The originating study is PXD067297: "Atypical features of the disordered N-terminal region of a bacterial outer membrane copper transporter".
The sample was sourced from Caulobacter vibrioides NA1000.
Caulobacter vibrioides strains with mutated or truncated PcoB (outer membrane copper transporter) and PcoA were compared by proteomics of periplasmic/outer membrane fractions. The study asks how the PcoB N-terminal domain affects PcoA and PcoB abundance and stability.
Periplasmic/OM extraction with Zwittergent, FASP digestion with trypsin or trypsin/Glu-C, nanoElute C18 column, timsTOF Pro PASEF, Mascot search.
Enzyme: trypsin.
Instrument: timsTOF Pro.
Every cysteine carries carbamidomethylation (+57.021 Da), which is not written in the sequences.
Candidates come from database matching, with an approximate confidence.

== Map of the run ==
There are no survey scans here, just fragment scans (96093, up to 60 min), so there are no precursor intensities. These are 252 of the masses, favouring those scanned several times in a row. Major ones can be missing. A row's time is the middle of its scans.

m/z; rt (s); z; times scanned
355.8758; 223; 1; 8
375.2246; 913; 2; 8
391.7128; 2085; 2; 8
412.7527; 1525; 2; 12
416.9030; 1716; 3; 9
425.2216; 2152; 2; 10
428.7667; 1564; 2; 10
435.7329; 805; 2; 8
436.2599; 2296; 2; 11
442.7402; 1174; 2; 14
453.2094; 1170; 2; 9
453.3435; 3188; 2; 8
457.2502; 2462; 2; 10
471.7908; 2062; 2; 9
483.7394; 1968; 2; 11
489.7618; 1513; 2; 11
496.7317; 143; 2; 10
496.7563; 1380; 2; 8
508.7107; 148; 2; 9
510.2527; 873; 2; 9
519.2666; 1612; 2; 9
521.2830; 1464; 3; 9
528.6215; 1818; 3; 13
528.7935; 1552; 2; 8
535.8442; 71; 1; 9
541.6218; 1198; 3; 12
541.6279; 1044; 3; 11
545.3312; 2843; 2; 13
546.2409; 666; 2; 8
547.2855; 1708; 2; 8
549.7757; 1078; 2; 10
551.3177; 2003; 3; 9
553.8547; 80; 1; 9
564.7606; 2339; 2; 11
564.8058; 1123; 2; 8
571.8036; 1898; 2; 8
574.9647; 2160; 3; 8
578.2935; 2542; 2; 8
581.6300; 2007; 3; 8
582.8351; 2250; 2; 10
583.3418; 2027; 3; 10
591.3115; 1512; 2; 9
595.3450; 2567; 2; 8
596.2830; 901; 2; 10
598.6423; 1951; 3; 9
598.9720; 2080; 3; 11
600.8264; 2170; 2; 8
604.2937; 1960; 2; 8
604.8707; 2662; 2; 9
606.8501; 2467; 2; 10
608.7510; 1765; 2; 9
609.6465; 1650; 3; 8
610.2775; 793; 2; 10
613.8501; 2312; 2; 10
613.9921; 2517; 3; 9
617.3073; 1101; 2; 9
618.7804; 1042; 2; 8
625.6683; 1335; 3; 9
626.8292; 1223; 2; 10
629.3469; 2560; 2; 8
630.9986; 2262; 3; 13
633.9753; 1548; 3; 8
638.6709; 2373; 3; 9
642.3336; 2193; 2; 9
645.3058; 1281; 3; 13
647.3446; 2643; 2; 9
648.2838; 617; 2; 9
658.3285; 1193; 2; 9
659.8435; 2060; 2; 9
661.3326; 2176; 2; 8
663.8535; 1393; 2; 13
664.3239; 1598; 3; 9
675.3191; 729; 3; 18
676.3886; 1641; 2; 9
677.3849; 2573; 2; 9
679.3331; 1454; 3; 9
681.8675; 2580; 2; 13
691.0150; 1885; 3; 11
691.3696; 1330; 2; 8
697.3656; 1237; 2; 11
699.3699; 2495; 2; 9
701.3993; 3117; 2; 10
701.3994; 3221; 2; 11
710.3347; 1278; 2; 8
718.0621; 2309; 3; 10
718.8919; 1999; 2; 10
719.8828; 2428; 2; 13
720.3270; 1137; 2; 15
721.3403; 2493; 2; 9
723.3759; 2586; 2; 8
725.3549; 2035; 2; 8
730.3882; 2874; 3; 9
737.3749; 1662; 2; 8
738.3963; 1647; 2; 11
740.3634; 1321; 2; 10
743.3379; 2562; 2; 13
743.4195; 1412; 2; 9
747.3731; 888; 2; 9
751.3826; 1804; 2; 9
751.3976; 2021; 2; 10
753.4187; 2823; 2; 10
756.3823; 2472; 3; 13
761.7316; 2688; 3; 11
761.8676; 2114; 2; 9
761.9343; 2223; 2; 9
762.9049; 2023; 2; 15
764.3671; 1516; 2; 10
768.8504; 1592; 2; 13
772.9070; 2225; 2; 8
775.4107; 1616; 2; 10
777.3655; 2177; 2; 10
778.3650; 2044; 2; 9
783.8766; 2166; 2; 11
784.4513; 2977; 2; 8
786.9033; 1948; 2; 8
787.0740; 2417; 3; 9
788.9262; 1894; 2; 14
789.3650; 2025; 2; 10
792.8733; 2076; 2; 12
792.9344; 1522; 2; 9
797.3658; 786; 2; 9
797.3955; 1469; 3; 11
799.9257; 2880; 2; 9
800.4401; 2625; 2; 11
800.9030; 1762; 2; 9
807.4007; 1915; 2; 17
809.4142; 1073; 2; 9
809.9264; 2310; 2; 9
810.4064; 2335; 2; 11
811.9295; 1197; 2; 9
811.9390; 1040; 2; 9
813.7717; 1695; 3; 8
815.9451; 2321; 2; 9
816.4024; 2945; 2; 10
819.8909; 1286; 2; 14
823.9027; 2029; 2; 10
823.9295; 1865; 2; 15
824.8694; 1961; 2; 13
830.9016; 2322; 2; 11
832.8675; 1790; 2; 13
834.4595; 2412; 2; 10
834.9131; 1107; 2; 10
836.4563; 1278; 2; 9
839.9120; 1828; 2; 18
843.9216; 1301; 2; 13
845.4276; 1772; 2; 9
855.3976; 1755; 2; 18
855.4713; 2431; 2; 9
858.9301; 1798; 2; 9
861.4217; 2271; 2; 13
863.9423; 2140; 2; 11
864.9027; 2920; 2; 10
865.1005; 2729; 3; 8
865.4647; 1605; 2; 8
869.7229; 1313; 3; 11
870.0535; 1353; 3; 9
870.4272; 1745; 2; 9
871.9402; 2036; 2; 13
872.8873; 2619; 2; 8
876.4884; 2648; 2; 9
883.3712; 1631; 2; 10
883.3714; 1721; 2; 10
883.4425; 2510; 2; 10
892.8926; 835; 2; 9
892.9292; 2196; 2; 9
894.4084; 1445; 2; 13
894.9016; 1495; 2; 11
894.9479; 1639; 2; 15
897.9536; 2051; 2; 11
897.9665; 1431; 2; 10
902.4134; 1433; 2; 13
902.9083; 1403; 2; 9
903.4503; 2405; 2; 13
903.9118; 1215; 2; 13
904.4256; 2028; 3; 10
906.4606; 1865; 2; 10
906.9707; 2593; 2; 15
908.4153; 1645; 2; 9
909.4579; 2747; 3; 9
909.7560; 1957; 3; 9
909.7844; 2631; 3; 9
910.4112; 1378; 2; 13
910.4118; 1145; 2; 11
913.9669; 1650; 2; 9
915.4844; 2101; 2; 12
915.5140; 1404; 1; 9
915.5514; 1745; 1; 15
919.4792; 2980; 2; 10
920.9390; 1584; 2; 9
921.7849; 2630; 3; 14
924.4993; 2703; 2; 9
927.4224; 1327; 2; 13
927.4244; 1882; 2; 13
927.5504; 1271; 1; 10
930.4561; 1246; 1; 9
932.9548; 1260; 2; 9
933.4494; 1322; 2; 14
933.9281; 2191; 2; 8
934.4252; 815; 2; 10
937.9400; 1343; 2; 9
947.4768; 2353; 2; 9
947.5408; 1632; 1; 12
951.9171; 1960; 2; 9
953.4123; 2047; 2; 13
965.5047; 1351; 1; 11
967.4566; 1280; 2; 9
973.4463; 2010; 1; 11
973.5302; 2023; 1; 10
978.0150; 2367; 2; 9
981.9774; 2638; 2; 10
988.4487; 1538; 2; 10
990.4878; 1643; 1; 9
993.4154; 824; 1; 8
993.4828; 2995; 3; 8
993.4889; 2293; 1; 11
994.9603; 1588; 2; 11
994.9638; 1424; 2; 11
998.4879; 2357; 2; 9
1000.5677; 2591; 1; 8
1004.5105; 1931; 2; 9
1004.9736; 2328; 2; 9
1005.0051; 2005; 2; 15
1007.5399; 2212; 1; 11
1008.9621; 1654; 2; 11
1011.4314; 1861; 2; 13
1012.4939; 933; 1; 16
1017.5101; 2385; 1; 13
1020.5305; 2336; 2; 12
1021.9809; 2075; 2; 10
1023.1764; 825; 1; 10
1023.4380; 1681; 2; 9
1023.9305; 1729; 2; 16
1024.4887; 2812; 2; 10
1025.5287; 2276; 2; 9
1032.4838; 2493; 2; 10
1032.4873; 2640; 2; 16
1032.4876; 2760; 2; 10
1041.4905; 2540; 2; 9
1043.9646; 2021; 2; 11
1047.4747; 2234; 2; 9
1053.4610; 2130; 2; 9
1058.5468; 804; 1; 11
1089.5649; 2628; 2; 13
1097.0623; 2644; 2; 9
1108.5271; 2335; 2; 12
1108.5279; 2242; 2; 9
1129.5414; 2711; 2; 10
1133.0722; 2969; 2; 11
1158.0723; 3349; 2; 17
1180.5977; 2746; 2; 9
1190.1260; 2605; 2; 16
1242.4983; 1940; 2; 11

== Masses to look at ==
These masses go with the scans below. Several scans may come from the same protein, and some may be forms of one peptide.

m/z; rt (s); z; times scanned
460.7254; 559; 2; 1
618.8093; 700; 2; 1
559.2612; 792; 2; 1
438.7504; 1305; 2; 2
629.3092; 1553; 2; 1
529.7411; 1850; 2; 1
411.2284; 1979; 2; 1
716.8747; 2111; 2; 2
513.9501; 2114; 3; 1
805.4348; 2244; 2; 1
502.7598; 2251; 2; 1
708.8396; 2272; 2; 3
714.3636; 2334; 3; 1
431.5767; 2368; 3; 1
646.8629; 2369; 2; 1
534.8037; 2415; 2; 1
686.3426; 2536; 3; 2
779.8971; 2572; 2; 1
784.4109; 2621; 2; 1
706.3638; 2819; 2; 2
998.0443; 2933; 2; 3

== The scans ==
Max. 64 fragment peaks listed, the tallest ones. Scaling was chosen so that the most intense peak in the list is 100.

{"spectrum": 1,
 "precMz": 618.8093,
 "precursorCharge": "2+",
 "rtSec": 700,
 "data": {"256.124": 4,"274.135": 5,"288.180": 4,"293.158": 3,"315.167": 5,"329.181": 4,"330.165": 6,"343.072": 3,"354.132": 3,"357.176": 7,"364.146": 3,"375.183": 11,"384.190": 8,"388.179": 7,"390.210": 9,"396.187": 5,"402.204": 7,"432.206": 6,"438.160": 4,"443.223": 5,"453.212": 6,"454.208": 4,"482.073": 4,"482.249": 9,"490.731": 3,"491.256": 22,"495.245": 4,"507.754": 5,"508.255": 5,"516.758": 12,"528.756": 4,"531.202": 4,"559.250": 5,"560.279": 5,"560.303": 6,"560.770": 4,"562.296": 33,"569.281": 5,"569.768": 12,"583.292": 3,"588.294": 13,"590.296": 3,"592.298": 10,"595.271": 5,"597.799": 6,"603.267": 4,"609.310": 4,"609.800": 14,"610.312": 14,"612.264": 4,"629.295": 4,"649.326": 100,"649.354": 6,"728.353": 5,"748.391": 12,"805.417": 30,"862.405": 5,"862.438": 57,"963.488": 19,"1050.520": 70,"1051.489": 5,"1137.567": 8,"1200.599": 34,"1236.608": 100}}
Matches:
1) VSSTGGVSATGASR | 99%
Peak annotations: y7 = 649.326, y12 = 1050.520, y10 = 862.438, y6 = 562.296, y9 = 805.417, y5 = 491.256, y11 = 963.488, prec-H2O++ = 609.800, b7 = 588.294, y12-H2O++ = 516.758, y8 = 748.391, b4 = 375.183, y4 = 390.210, y11++ = 482.249, y13 = 1137.567, b4-H2O = 357.176, a7 = 560.303, b5 = 432.206, y13++ = 569.281, b3 = 274.135, int TGGV = 315.167, b9-H2O = 728.353, y13-H2O++ = 560.279, y13-NH3++ = 560.770, b3-H2O = 256.124

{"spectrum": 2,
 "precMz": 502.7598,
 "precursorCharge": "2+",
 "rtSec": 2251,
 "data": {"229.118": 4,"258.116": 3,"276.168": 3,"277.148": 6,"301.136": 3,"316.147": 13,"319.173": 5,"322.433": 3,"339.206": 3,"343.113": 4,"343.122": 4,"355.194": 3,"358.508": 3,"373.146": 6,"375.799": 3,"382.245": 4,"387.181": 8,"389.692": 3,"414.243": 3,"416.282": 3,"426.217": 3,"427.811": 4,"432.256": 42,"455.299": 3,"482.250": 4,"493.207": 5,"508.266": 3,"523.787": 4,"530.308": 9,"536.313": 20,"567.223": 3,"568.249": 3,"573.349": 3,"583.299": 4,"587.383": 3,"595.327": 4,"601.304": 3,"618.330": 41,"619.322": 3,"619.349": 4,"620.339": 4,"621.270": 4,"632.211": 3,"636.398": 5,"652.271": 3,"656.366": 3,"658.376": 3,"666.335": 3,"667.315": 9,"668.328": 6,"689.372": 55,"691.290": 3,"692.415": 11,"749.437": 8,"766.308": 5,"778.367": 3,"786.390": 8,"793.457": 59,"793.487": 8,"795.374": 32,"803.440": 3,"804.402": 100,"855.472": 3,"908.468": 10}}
Matches:
1) SLDAWLSGR | 99%
Peak annotations: y7 = 804.402, y6 = 689.372, y4 = 432.256, y5 = 618.330, b3 = 316.147, b4 = 387.181, y7-H2O = 786.390, b6-H2O = 668.328, y3 = 319.173, int LD = 229.118, y5-NH3 = 601.304, y4-H2O = 414.243

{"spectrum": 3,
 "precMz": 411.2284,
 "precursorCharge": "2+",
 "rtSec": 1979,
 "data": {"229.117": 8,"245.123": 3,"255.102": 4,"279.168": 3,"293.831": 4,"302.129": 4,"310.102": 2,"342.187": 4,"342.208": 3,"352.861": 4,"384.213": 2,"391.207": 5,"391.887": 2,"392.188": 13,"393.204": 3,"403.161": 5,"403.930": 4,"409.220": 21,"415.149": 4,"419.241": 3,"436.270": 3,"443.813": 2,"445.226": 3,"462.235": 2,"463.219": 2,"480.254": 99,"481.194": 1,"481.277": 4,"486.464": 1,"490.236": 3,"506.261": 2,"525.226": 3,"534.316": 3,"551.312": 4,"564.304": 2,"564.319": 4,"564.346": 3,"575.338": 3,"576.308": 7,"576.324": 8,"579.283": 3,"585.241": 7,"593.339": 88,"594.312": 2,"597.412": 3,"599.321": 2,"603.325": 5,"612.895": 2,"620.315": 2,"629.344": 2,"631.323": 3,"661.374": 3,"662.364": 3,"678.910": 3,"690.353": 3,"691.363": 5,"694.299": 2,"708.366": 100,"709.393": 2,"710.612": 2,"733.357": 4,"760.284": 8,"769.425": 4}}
Matches:
1) LDLAFSR | 98%
Peak annotations: y6 = 708.366, y4 = 480.254, y5 = 593.339, y3 = 409.220, y3-NH3 = 392.188, b2 = 229.117, y5-NH3 = 576.308, y3-H2O = 391.207, y2-NH3 = 245.123, y5-H2O = 575.338, y6-H2O = 690.353, b3 = 342.208

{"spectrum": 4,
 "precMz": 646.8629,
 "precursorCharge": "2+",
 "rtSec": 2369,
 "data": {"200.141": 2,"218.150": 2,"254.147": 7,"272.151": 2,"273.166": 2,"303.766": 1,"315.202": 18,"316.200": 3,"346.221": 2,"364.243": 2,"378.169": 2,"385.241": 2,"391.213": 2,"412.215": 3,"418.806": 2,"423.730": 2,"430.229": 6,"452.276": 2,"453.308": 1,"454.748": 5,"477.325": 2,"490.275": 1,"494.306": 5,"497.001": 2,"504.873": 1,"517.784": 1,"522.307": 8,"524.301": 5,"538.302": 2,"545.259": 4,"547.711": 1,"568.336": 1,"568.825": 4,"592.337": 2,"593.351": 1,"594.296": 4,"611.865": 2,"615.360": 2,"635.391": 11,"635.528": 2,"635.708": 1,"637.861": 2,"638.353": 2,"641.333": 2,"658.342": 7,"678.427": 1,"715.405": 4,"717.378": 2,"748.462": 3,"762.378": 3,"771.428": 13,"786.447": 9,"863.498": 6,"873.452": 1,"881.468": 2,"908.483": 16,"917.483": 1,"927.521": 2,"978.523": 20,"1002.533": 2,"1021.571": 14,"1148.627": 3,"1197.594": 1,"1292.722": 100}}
Matches:
1) ASILHLLDDPAK | 99%
Peak annotations: prec = 1292.722, b9 = 978.523, y3 = 315.202, y8 = 908.483, y9 = 1021.571, y7 = 771.428, b6 = 635.391, b5 = 522.307, y6 = 658.342, b3-H2O = 254.147, b8 = 863.498, y4 = 430.229, a5 = 494.306, y8++ = 454.748, y5 = 545.259, b7 = 748.462, y4-H2O = 412.215, b10++ = 538.302, y2-H2O = 200.141, b4 = 385.241, prec-H2O++ = 637.861, prec-NH3++ = 638.353, y2 = 218.150

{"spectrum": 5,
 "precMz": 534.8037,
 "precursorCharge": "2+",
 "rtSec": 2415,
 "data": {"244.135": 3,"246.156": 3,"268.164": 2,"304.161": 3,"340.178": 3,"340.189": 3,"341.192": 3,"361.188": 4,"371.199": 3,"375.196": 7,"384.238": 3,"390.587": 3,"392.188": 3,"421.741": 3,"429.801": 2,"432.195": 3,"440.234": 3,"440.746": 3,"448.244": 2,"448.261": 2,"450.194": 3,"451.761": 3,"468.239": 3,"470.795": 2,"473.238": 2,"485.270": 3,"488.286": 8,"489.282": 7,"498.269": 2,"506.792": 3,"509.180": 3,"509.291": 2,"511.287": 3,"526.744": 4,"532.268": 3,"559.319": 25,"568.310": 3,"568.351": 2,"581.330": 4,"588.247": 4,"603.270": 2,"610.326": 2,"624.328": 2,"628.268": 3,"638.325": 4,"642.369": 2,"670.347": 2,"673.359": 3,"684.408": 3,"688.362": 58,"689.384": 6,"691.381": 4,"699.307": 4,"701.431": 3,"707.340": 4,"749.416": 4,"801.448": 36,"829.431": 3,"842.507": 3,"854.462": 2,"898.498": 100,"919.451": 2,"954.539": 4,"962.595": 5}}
Matches:
1) GLPLEALAER | 99%
Peak annotations: y8 = 898.498, y6 = 688.362, y7 = 801.448, y5 = 559.319, y4 = 488.286, y3 = 375.196, b6 = 581.330, y2 = 304.161, y8-H2O++ = 440.746, b3 = 268.164, y6-H2O = 670.347

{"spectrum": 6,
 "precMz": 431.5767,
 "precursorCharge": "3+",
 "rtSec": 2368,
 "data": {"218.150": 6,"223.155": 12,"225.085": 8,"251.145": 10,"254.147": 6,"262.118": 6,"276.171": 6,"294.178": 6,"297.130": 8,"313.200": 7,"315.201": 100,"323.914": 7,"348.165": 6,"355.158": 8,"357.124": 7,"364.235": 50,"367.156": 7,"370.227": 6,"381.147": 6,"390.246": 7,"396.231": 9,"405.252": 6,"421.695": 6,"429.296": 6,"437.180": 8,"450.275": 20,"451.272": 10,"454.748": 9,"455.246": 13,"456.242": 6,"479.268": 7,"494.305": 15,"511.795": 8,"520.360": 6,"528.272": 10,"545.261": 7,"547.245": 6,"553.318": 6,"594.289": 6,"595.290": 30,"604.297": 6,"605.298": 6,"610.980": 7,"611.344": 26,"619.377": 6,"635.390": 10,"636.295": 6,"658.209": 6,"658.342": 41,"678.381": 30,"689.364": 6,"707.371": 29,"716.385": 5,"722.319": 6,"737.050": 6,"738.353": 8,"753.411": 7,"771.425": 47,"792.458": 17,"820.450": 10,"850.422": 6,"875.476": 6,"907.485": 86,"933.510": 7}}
Same neutral mass as scan 4, in a different charge state and at about the same time. The peaks in common include that scan's b6, y2, y3, y5, y6, y7 and y8++.
Matches:
1) ASILHLLDDPAK | 99%
Peak annotations: y3 = 315.201, int ILH = 364.235, y7 = 771.425, y6 = 658.342, y11++ = 611.344, b6 = 635.390, y8++ = 454.748, y5 = 545.261, y7-H2O = 753.411, b3-H2O = 254.147, y2 = 218.150

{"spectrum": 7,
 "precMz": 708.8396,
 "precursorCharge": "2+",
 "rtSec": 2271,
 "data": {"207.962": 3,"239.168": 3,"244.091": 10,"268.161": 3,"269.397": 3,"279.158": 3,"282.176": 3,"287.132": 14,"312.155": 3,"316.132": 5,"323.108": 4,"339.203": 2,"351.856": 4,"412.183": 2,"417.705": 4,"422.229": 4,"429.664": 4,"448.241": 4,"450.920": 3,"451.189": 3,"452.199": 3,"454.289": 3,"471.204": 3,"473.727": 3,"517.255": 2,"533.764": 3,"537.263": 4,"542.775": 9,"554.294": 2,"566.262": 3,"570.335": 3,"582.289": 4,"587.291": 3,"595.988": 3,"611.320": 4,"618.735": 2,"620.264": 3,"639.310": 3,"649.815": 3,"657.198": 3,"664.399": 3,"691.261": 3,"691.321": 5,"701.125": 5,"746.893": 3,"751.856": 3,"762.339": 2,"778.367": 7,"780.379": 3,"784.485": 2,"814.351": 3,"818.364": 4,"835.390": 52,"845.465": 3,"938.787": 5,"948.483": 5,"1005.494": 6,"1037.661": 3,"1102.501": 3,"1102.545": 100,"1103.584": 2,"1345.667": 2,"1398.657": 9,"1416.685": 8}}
Matches:
1) ADGAPGLGSGWLCR | 99%
Peak annotations: y10 = 1102.545, y7 = 835.390, b3 = 244.091, y10-H2O++ = 542.775, y6 = 778.367, y9 = 1005.494, y8 = 948.483, b7 = 582.289, y7-NH3 = 818.364, y11++ = 587.291, b6-H2O = 451.189, b8 = 639.310, a7 = 554.294, b5 = 412.183, int APGL = 339.203

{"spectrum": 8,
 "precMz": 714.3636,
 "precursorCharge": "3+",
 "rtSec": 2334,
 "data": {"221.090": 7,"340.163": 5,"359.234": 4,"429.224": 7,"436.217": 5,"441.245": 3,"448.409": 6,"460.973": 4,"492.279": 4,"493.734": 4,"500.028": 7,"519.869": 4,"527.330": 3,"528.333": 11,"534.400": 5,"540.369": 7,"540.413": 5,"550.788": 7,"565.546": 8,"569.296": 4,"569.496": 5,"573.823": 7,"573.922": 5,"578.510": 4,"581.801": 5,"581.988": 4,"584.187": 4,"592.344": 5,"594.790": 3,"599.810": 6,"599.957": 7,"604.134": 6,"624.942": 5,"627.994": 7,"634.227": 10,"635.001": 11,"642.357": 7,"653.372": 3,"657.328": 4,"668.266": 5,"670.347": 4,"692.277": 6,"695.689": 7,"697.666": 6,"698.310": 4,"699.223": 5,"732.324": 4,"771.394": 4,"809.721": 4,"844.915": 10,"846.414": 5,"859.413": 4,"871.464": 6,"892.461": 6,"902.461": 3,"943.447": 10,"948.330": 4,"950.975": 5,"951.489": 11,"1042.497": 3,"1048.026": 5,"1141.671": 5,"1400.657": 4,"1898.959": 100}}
Matches:
1) GGQPLFDRVEVDDADPAALR | 90%
Peak annotations: y17 = 1898.959, y15++ = 844.915, y9 = 943.447, y6 = 642.357, y16-H2O++ = 892.461, b11++ = 599.810, b4 = 340.163, b8++ = 436.217, y3 = 359.234, b12++ = 657.328, y14++ = 771.394, b7-NH3 = 698.310, y10 = 1042.497, y5 = 527.330

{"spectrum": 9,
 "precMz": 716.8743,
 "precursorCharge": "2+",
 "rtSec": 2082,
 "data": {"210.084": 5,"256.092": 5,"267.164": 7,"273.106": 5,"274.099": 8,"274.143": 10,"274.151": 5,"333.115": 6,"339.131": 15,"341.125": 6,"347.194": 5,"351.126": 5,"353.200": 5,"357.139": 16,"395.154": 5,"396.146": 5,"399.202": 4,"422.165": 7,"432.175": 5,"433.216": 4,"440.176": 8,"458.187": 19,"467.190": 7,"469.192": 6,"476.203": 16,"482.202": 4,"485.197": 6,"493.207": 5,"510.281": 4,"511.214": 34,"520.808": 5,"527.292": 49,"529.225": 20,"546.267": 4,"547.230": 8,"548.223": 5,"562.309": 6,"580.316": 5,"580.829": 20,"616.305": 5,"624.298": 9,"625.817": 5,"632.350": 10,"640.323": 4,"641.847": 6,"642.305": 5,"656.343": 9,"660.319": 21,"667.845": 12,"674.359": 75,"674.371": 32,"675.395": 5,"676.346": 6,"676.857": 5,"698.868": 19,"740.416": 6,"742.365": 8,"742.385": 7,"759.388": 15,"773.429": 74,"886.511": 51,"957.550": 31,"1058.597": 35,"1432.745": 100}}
Matches:
1) N[+0.9840]GTTTALVFGSVHK | 98%
Peak annotations: prec = 1432.745, y6 = 674.359, y7 = 773.429, y8 = 886.511, y5 = 527.292, y10 = 1058.597, y9 = 957.550, b7 = 660.319, b6-H2O = 529.225, b5-H2O = 458.187, b4-H2O = 357.139, b5 = 476.203, b8 = 759.388, y6-H2O = 656.343, b8-NH3 = 742.365, b6 = 547.230, b3 = 274.099, b7-H2O = 642.305, b3-H2O = 256.092

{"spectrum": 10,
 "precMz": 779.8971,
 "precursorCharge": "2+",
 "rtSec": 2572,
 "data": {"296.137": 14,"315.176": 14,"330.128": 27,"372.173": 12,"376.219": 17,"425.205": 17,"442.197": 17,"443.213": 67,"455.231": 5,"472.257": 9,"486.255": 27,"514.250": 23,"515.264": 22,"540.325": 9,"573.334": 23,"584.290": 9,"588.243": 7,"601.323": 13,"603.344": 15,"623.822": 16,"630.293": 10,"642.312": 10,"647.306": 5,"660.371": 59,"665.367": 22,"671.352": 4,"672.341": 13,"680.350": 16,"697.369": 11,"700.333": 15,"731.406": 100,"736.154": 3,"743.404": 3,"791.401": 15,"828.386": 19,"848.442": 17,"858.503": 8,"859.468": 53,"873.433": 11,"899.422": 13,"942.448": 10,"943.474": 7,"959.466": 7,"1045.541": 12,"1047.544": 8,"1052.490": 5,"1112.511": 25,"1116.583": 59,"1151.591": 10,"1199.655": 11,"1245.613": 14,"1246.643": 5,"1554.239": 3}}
Matches:
1) AELEAWQASGLLDR | 99%
Peak annotations: y7 = 731.406, b4 = 443.213, y10 = 1116.583, y6 = 660.371, y8 = 859.468, a5 = 486.255, b5 = 514.250, y5 = 573.334, b7 = 828.386, b4-H2O = 425.205, b6 = 700.333, y11 = 1245.613, b8 = 899.422, y9 = 1045.541, int ELE = 372.173, y12-NH3++ = 671.352

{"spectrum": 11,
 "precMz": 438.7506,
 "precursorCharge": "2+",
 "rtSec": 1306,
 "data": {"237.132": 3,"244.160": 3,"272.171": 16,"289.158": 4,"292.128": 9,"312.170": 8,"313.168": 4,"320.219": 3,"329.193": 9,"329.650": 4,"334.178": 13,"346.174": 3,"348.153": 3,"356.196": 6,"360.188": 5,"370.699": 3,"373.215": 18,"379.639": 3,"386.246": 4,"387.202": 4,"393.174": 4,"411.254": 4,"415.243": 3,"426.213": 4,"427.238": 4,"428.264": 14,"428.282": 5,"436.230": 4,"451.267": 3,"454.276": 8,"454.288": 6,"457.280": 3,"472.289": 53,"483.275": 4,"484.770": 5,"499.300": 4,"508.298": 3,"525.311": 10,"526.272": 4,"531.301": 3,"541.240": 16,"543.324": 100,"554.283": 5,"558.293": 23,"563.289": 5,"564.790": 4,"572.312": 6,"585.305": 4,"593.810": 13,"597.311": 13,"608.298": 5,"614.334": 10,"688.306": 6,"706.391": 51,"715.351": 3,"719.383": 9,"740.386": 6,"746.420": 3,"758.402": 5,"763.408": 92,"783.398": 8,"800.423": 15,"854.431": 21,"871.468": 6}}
Matches:
1) LGYAVTPR | 99%
Peak annotations: y5 = 543.324, y7 = 763.408, y4 = 472.289, y6 = 706.391, y3 = 373.215, y2 = 272.171, b3 = 334.178, y5-H2O = 525.311, int GYA = 292.128, y4-H2O = 454.276, y3-NH3 = 356.196, b4-H2O = 387.202

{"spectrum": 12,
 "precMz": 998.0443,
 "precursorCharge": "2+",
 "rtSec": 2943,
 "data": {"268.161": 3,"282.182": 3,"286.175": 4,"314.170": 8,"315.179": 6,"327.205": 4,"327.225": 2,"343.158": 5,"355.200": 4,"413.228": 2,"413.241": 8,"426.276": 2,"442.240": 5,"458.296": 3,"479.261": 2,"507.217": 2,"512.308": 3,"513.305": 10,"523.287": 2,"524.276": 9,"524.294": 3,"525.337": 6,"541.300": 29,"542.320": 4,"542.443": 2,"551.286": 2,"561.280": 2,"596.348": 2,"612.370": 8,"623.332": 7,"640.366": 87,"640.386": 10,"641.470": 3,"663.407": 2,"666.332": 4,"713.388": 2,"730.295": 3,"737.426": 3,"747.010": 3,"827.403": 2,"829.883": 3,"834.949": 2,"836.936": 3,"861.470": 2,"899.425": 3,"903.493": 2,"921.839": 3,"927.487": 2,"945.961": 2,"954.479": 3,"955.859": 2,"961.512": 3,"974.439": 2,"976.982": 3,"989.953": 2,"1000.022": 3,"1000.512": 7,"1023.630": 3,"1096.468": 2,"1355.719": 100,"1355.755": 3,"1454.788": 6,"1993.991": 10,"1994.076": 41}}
Matches:
1) VQVDVVPPPGFSSDLPTLK | 90%
Peak annotations: y13 = 1355.719, b6 = 640.366, b5 = 541.300, a5 = 513.305, b5-NH3 = 524.276, a6 = 612.370, int VDV = 314.170, int VDVV = 413.241, b6-NH3 = 623.332, y14 = 1454.788, b3 = 327.205, b7 = 737.426, y4 = 458.296, b5-H2O = 523.287, y16++ = 834.949

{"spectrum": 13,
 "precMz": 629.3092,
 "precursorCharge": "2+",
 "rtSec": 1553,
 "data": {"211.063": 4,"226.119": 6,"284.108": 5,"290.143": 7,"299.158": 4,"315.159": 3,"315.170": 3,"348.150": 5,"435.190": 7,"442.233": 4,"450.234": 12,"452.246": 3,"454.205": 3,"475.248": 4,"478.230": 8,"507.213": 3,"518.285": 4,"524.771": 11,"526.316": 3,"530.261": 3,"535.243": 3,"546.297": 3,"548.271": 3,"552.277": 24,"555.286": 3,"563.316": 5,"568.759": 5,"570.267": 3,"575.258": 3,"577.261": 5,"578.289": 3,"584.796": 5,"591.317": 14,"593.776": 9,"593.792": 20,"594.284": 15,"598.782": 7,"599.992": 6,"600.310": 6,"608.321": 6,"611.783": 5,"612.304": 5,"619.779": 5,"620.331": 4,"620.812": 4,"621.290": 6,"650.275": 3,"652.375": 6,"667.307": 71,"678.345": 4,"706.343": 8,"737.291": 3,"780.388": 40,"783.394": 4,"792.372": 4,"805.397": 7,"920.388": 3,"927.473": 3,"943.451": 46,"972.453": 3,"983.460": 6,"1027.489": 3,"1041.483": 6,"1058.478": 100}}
Matches:
1) AKDYLDVYDR | 99%
Peak annotations: y8 = 1058.478, y5 = 667.307, y7 = 943.451, y6 = 780.388, y4 = 552.277, y9++ = 593.792, b5 = 591.317, a4 = 450.234, b4 = 478.230, b6 = 706.343, b7 = 805.397, y2 = 290.143, a5 = 563.316, y9-H2O++ = 584.796, a6 = 678.345, y4-NH3 = 535.243, y5-NH3 = 650.275, b3 = 315.170

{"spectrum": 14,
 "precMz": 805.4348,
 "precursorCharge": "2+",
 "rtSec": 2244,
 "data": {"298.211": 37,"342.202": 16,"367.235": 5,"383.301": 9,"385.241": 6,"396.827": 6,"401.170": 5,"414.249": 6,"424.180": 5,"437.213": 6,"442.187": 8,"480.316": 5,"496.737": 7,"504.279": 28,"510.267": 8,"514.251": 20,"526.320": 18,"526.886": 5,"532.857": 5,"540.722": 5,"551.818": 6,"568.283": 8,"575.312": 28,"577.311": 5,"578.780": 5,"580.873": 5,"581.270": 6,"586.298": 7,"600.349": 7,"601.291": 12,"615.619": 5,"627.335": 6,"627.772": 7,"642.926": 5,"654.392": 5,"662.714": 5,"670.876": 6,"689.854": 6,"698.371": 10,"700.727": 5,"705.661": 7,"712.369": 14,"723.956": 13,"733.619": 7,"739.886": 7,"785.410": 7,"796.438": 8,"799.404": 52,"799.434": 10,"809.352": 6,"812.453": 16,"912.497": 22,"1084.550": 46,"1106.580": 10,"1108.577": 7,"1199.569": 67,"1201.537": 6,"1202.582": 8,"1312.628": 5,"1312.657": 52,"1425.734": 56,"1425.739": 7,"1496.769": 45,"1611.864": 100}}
Matches:
1) IALIDGDISHATLDR | 99%
Peak annotations: y11 = 1199.569, y13 = 1425.734, y12 = 1312.657, y7 = 799.404, y10 = 1084.550, y14 = 1496.769, b3 = 298.211, y4 = 504.279, y5 = 575.312, y8 = 912.497, b5 = 526.320, int LID = 342.202, y6 = 712.369, b11 = 1106.580, b7 = 698.371, prec-H2O++ = 796.438, y14-H2O++ = 739.886, int IDGD = 401.170

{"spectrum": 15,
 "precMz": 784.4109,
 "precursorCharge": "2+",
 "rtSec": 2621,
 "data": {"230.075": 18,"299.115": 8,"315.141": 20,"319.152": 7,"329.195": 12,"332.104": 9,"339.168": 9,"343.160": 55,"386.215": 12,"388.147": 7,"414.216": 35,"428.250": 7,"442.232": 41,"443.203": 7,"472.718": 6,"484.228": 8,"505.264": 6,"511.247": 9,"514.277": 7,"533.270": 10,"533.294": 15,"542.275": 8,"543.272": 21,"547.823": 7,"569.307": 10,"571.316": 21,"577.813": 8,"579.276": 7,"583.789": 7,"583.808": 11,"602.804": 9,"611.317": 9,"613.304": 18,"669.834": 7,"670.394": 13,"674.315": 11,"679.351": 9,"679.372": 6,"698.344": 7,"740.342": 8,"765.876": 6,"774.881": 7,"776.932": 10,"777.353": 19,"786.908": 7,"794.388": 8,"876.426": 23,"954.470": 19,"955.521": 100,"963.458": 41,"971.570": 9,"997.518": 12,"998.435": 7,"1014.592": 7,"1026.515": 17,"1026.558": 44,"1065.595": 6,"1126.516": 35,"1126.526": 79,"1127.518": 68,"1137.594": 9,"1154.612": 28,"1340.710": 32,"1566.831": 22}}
Matches:
1) GAVWQAGDIVEIGPR | 99%
Peak annotations: y9 = 955.521, y10 = 1026.558, b4 = 414.216, y12 = 1340.710, y11 = 1154.612, y5 = 571.316, b6 = 613.304, y6 = 670.394, y3 = 329.195, b10 = 997.518, y11-NH3++ = 569.307, y11-NH3 = 1137.594, y11++ = 577.813, b5 = 542.275, a5 = 514.277, int WQAG = 443.203, y10-NH3++ = 505.264
Probably mixed in: DNLVYSVDEMVQR (2+), giving b3 = 343.160, b4 = 442.232, y7 = 876.426, y8 = 963.458, y9 = 1126.526

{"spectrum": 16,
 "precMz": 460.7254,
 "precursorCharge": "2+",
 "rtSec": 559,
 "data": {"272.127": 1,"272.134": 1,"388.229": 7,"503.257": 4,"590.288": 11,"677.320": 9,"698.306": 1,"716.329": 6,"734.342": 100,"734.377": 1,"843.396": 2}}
Matches:
1) SVGSSDVNR | 99%
Peak annotations: y7 = 734.342, y5 = 590.288, y6 = 677.320, y3 = 388.229, y7-H2O = 716.329, y4 = 503.257, y2-NH3 = 272.134

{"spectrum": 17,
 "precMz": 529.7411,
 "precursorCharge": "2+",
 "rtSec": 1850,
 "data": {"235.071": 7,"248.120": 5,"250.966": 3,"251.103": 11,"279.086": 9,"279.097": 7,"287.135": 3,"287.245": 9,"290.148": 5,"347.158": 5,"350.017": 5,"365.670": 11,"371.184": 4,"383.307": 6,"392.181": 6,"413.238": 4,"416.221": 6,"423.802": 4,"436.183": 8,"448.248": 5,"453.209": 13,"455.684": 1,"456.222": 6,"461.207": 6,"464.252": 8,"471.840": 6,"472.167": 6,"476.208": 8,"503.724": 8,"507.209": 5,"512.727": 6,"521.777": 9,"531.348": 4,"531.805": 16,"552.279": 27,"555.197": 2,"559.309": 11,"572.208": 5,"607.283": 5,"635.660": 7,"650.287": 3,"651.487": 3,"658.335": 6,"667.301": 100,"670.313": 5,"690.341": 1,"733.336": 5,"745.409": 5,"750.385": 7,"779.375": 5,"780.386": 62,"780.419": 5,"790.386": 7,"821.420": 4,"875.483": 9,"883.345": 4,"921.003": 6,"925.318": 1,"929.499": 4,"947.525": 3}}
Relative to scan 13, the neutral mass is about 199.14 Da lighter. Shared peaks include that scan's y2, y4, y5 and y6. Shifted by that mass: that scan's b4 to 279.097 (b2 here), b5 to 392.181 (b3 here), b6 to 507.209 (b4 here).
Matches:
1) DYLDVYDR | 99%
Peak annotations: y5 = 667.301, y6 = 780.386, y4 = 552.279, y3 = 453.209, a2 = 251.103, y3-NH3 = 436.183, b2 = 279.097, b3 = 392.181, y2 = 290.148, b4 = 507.209, y5-NH3 = 650.287

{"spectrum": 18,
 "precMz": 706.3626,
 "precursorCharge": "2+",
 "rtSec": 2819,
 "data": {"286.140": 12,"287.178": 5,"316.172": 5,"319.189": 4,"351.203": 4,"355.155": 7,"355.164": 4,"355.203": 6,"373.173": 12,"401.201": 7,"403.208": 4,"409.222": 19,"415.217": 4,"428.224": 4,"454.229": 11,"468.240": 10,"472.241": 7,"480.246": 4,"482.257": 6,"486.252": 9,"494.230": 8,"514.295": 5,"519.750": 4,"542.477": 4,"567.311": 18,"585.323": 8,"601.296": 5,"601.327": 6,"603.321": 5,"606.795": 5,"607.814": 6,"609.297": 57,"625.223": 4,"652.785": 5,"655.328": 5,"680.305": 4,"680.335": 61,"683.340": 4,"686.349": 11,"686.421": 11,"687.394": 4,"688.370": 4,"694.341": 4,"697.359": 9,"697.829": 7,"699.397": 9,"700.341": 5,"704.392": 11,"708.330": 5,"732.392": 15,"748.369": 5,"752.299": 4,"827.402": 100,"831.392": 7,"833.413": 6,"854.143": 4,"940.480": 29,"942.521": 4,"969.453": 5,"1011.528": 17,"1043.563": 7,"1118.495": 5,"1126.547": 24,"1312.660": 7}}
Matches:
1) VSVDALFAEAYAR | 99%
Peak annotations: y7 = 827.402, y6 = 680.335, y5 = 609.297, y8 = 940.480, y10 = 1126.547, y3 = 409.222, b6-H2O = 567.311, y9 = 1011.528, b7 = 732.392, int VDA = 286.140, int SVDA = 373.173, b5-H2O = 454.229, a7 = 704.392, prec-H2O++ = 697.359, b6 = 585.323, b5 = 472.241, b4 = 401.201, y12 = 1312.660

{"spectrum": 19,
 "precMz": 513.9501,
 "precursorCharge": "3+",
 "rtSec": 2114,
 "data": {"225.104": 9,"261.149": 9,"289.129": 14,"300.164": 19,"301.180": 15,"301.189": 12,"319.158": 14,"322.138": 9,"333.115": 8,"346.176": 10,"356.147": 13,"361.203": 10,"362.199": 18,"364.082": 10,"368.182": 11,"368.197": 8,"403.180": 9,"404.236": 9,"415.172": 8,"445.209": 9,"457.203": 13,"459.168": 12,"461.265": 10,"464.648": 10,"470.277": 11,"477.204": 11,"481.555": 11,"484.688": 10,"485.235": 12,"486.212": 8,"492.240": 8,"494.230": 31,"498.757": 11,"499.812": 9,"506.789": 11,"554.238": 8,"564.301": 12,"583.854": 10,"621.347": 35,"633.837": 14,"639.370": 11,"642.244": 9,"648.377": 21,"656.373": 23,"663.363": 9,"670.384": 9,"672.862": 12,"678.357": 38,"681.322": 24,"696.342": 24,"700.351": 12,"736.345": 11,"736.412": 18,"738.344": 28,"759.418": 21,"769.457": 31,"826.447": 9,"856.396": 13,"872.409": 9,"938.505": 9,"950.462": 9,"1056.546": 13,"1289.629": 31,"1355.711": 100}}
Matches:
1) ALDLDDKIGNLAPGK | 90%
Peak annotations: y13 = 1355.711, y13++ = 678.357, y8 = 769.457, y7 = 656.373, y3 = 301.189, y11++ = 564.301, int DLDD = 459.168, y10++ = 506.789

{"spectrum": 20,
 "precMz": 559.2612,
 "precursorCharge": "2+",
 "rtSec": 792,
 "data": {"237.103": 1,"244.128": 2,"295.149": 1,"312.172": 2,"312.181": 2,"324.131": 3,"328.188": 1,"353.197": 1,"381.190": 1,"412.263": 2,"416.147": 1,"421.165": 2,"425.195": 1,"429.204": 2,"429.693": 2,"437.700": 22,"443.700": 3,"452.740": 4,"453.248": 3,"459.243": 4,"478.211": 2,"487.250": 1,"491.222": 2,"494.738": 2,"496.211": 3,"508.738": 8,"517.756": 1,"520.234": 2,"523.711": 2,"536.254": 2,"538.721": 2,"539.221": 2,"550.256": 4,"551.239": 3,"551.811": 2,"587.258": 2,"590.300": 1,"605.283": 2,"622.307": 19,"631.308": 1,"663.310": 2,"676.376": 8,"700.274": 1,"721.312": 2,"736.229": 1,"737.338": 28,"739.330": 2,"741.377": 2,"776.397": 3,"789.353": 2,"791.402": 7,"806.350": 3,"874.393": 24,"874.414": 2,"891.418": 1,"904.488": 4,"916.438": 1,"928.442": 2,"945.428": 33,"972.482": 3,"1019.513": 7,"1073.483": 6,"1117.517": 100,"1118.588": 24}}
Matches:
1) TAAHDYFHR | 99%
Peak annotations: prec = 1117.517, y7 = 945.428, y5 = 737.338, y6 = 874.393, y6++ = 437.700, y4 = 622.307, y8++ = 508.738, y3 = 459.243, prec-H2O++ = 550.256, b5 = 496.211, b7 = 806.350, int AHD = 324.131, b3 = 244.128, b5-H2O = 478.211, y4-NH3 = 605.283, y2 = 312.181, b4 = 381.190, y2-NH3 = 295.149
Probably mixed in: VDIDYTHKK (2+), giving b3 = 328.188, y3 = 412.263, y5 = 676.376, y6 = 791.402, y7 = 904.488, b8 = 972.482, y8 = 1019.513

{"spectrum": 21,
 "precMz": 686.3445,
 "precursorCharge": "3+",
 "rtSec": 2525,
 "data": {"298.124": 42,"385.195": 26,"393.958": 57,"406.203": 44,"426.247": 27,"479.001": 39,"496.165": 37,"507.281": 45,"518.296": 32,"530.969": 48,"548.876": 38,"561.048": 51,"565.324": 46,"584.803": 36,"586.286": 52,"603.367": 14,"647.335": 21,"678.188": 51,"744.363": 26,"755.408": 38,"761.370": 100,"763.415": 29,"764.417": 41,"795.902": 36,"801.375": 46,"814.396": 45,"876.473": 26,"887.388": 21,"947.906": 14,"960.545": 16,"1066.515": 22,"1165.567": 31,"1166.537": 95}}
Matches:
1) EATDDPRLEGVLNEIETR | 60%
Peak annotations: y6 = 761.370, b11-NH3 = 1166.537, y4 = 518.296, b11-H2O = 1165.567, y13++ = 763.415, y6-NH3 = 744.363, y5 = 647.335

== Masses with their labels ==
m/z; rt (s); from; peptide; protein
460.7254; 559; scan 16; SVGSSDVNR; Uncharacterized protein (A0A0H3C6A8)
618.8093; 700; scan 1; VSSTGGVSATGASR; fliX
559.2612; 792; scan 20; TAAHDYFHR; NADPH--hemoprotein reductase (A0A0H3CBK6)
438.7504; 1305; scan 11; LGYAVTPR; Guanine deaminase (A0A0H3CCV3)
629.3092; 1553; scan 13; AKDYLDVYDR; Guanine deaminase (A0A0H3CCV3)
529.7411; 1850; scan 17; DYLDVYDR; Guanine deaminase (A0A0H3CCV3)
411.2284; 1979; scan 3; LDLAFSR; NADPH--hemoprotein reductase (A0A0H3CBK6)
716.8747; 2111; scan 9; N[+0.9840]GTTTALVFGSVHK; Guanine deaminase (A0A0H3CCV3)
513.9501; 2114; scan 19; ALDLDDKIGNLAPGK; Guanine deaminase (A0A0H3CCV3)
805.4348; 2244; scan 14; IALIDGDISHATLDR; fliX
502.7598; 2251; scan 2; SLDAWLSGR; NADPH--hemoprotein reductase (A0A0H3CBK6)
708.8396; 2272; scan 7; ADGAPGLGSGWLCR; NADPH--hemoprotein reductase (A0A0H3CBK6)
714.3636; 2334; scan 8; GGQPLFDRVEVDDADPAALR; NADPH--hemoprotein reductase (A0A0H3CBK6)
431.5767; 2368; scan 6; ASILHLLDDPAK; Guanine deaminase (A0A0H3CCV3)
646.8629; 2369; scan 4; ASILHLLDDPAK; Guanine deaminase (A0A0H3CCV3)
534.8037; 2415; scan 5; GLPLEALAER; NADPH--hemoprotein reductase (A0A0H3CBK6)
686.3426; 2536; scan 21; EATDDPRLEGVLNEIETR (uncertain); fliX, if the peptide is right
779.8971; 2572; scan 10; AELEAWQASGLLDR; NADPH--hemoprotein reductase (A0A0H3CBK6)
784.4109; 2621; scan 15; GAVWQAGDIVEIGPR; NADPH--hemoprotein reductase (A0A0H3CBK6)
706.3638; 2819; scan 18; VSVDALFAEAYAR; Guanine deaminase (A0A0H3CCV3)
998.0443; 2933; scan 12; VQVDVVPPPGFSSDLPTLK; Uncharacterized protein (A0A0H3C6A8)

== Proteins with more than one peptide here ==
- Scans 1 and 14: 2 peptides of Flagellar assembly protein FliX (fliX, O32348). These scans cover residues 3-16 and 90-104 of its 144 residues. Scan 21 may belong here too.
- Scans 2, 3, 5, 7, 8, 10, 15 and 20: 8 peptides of NADPH--hemoprotein reductase (CCNA_03159, A0A0H3CBK6). These scans cover residues 157-185, 238-252, 292-301, 331-344 and 406-435 of its 504 residues.
- Scans 4, 6, 9, 11, 13, 17, 18 and 19: 7 peptides of Guanine deaminase (CCNA_02699, A0A0H3CCV3). These scans cover residues 6-17, 123-149, 192-199, 245-254 and 360-374 of its 428 residues.
- Scans 12 and 16: 2 peptides of Uncharacterized protein (CCNA_01026, A0A0H3C6A8). These scans cover residues 65-83 and 156-164 of its 239 residues.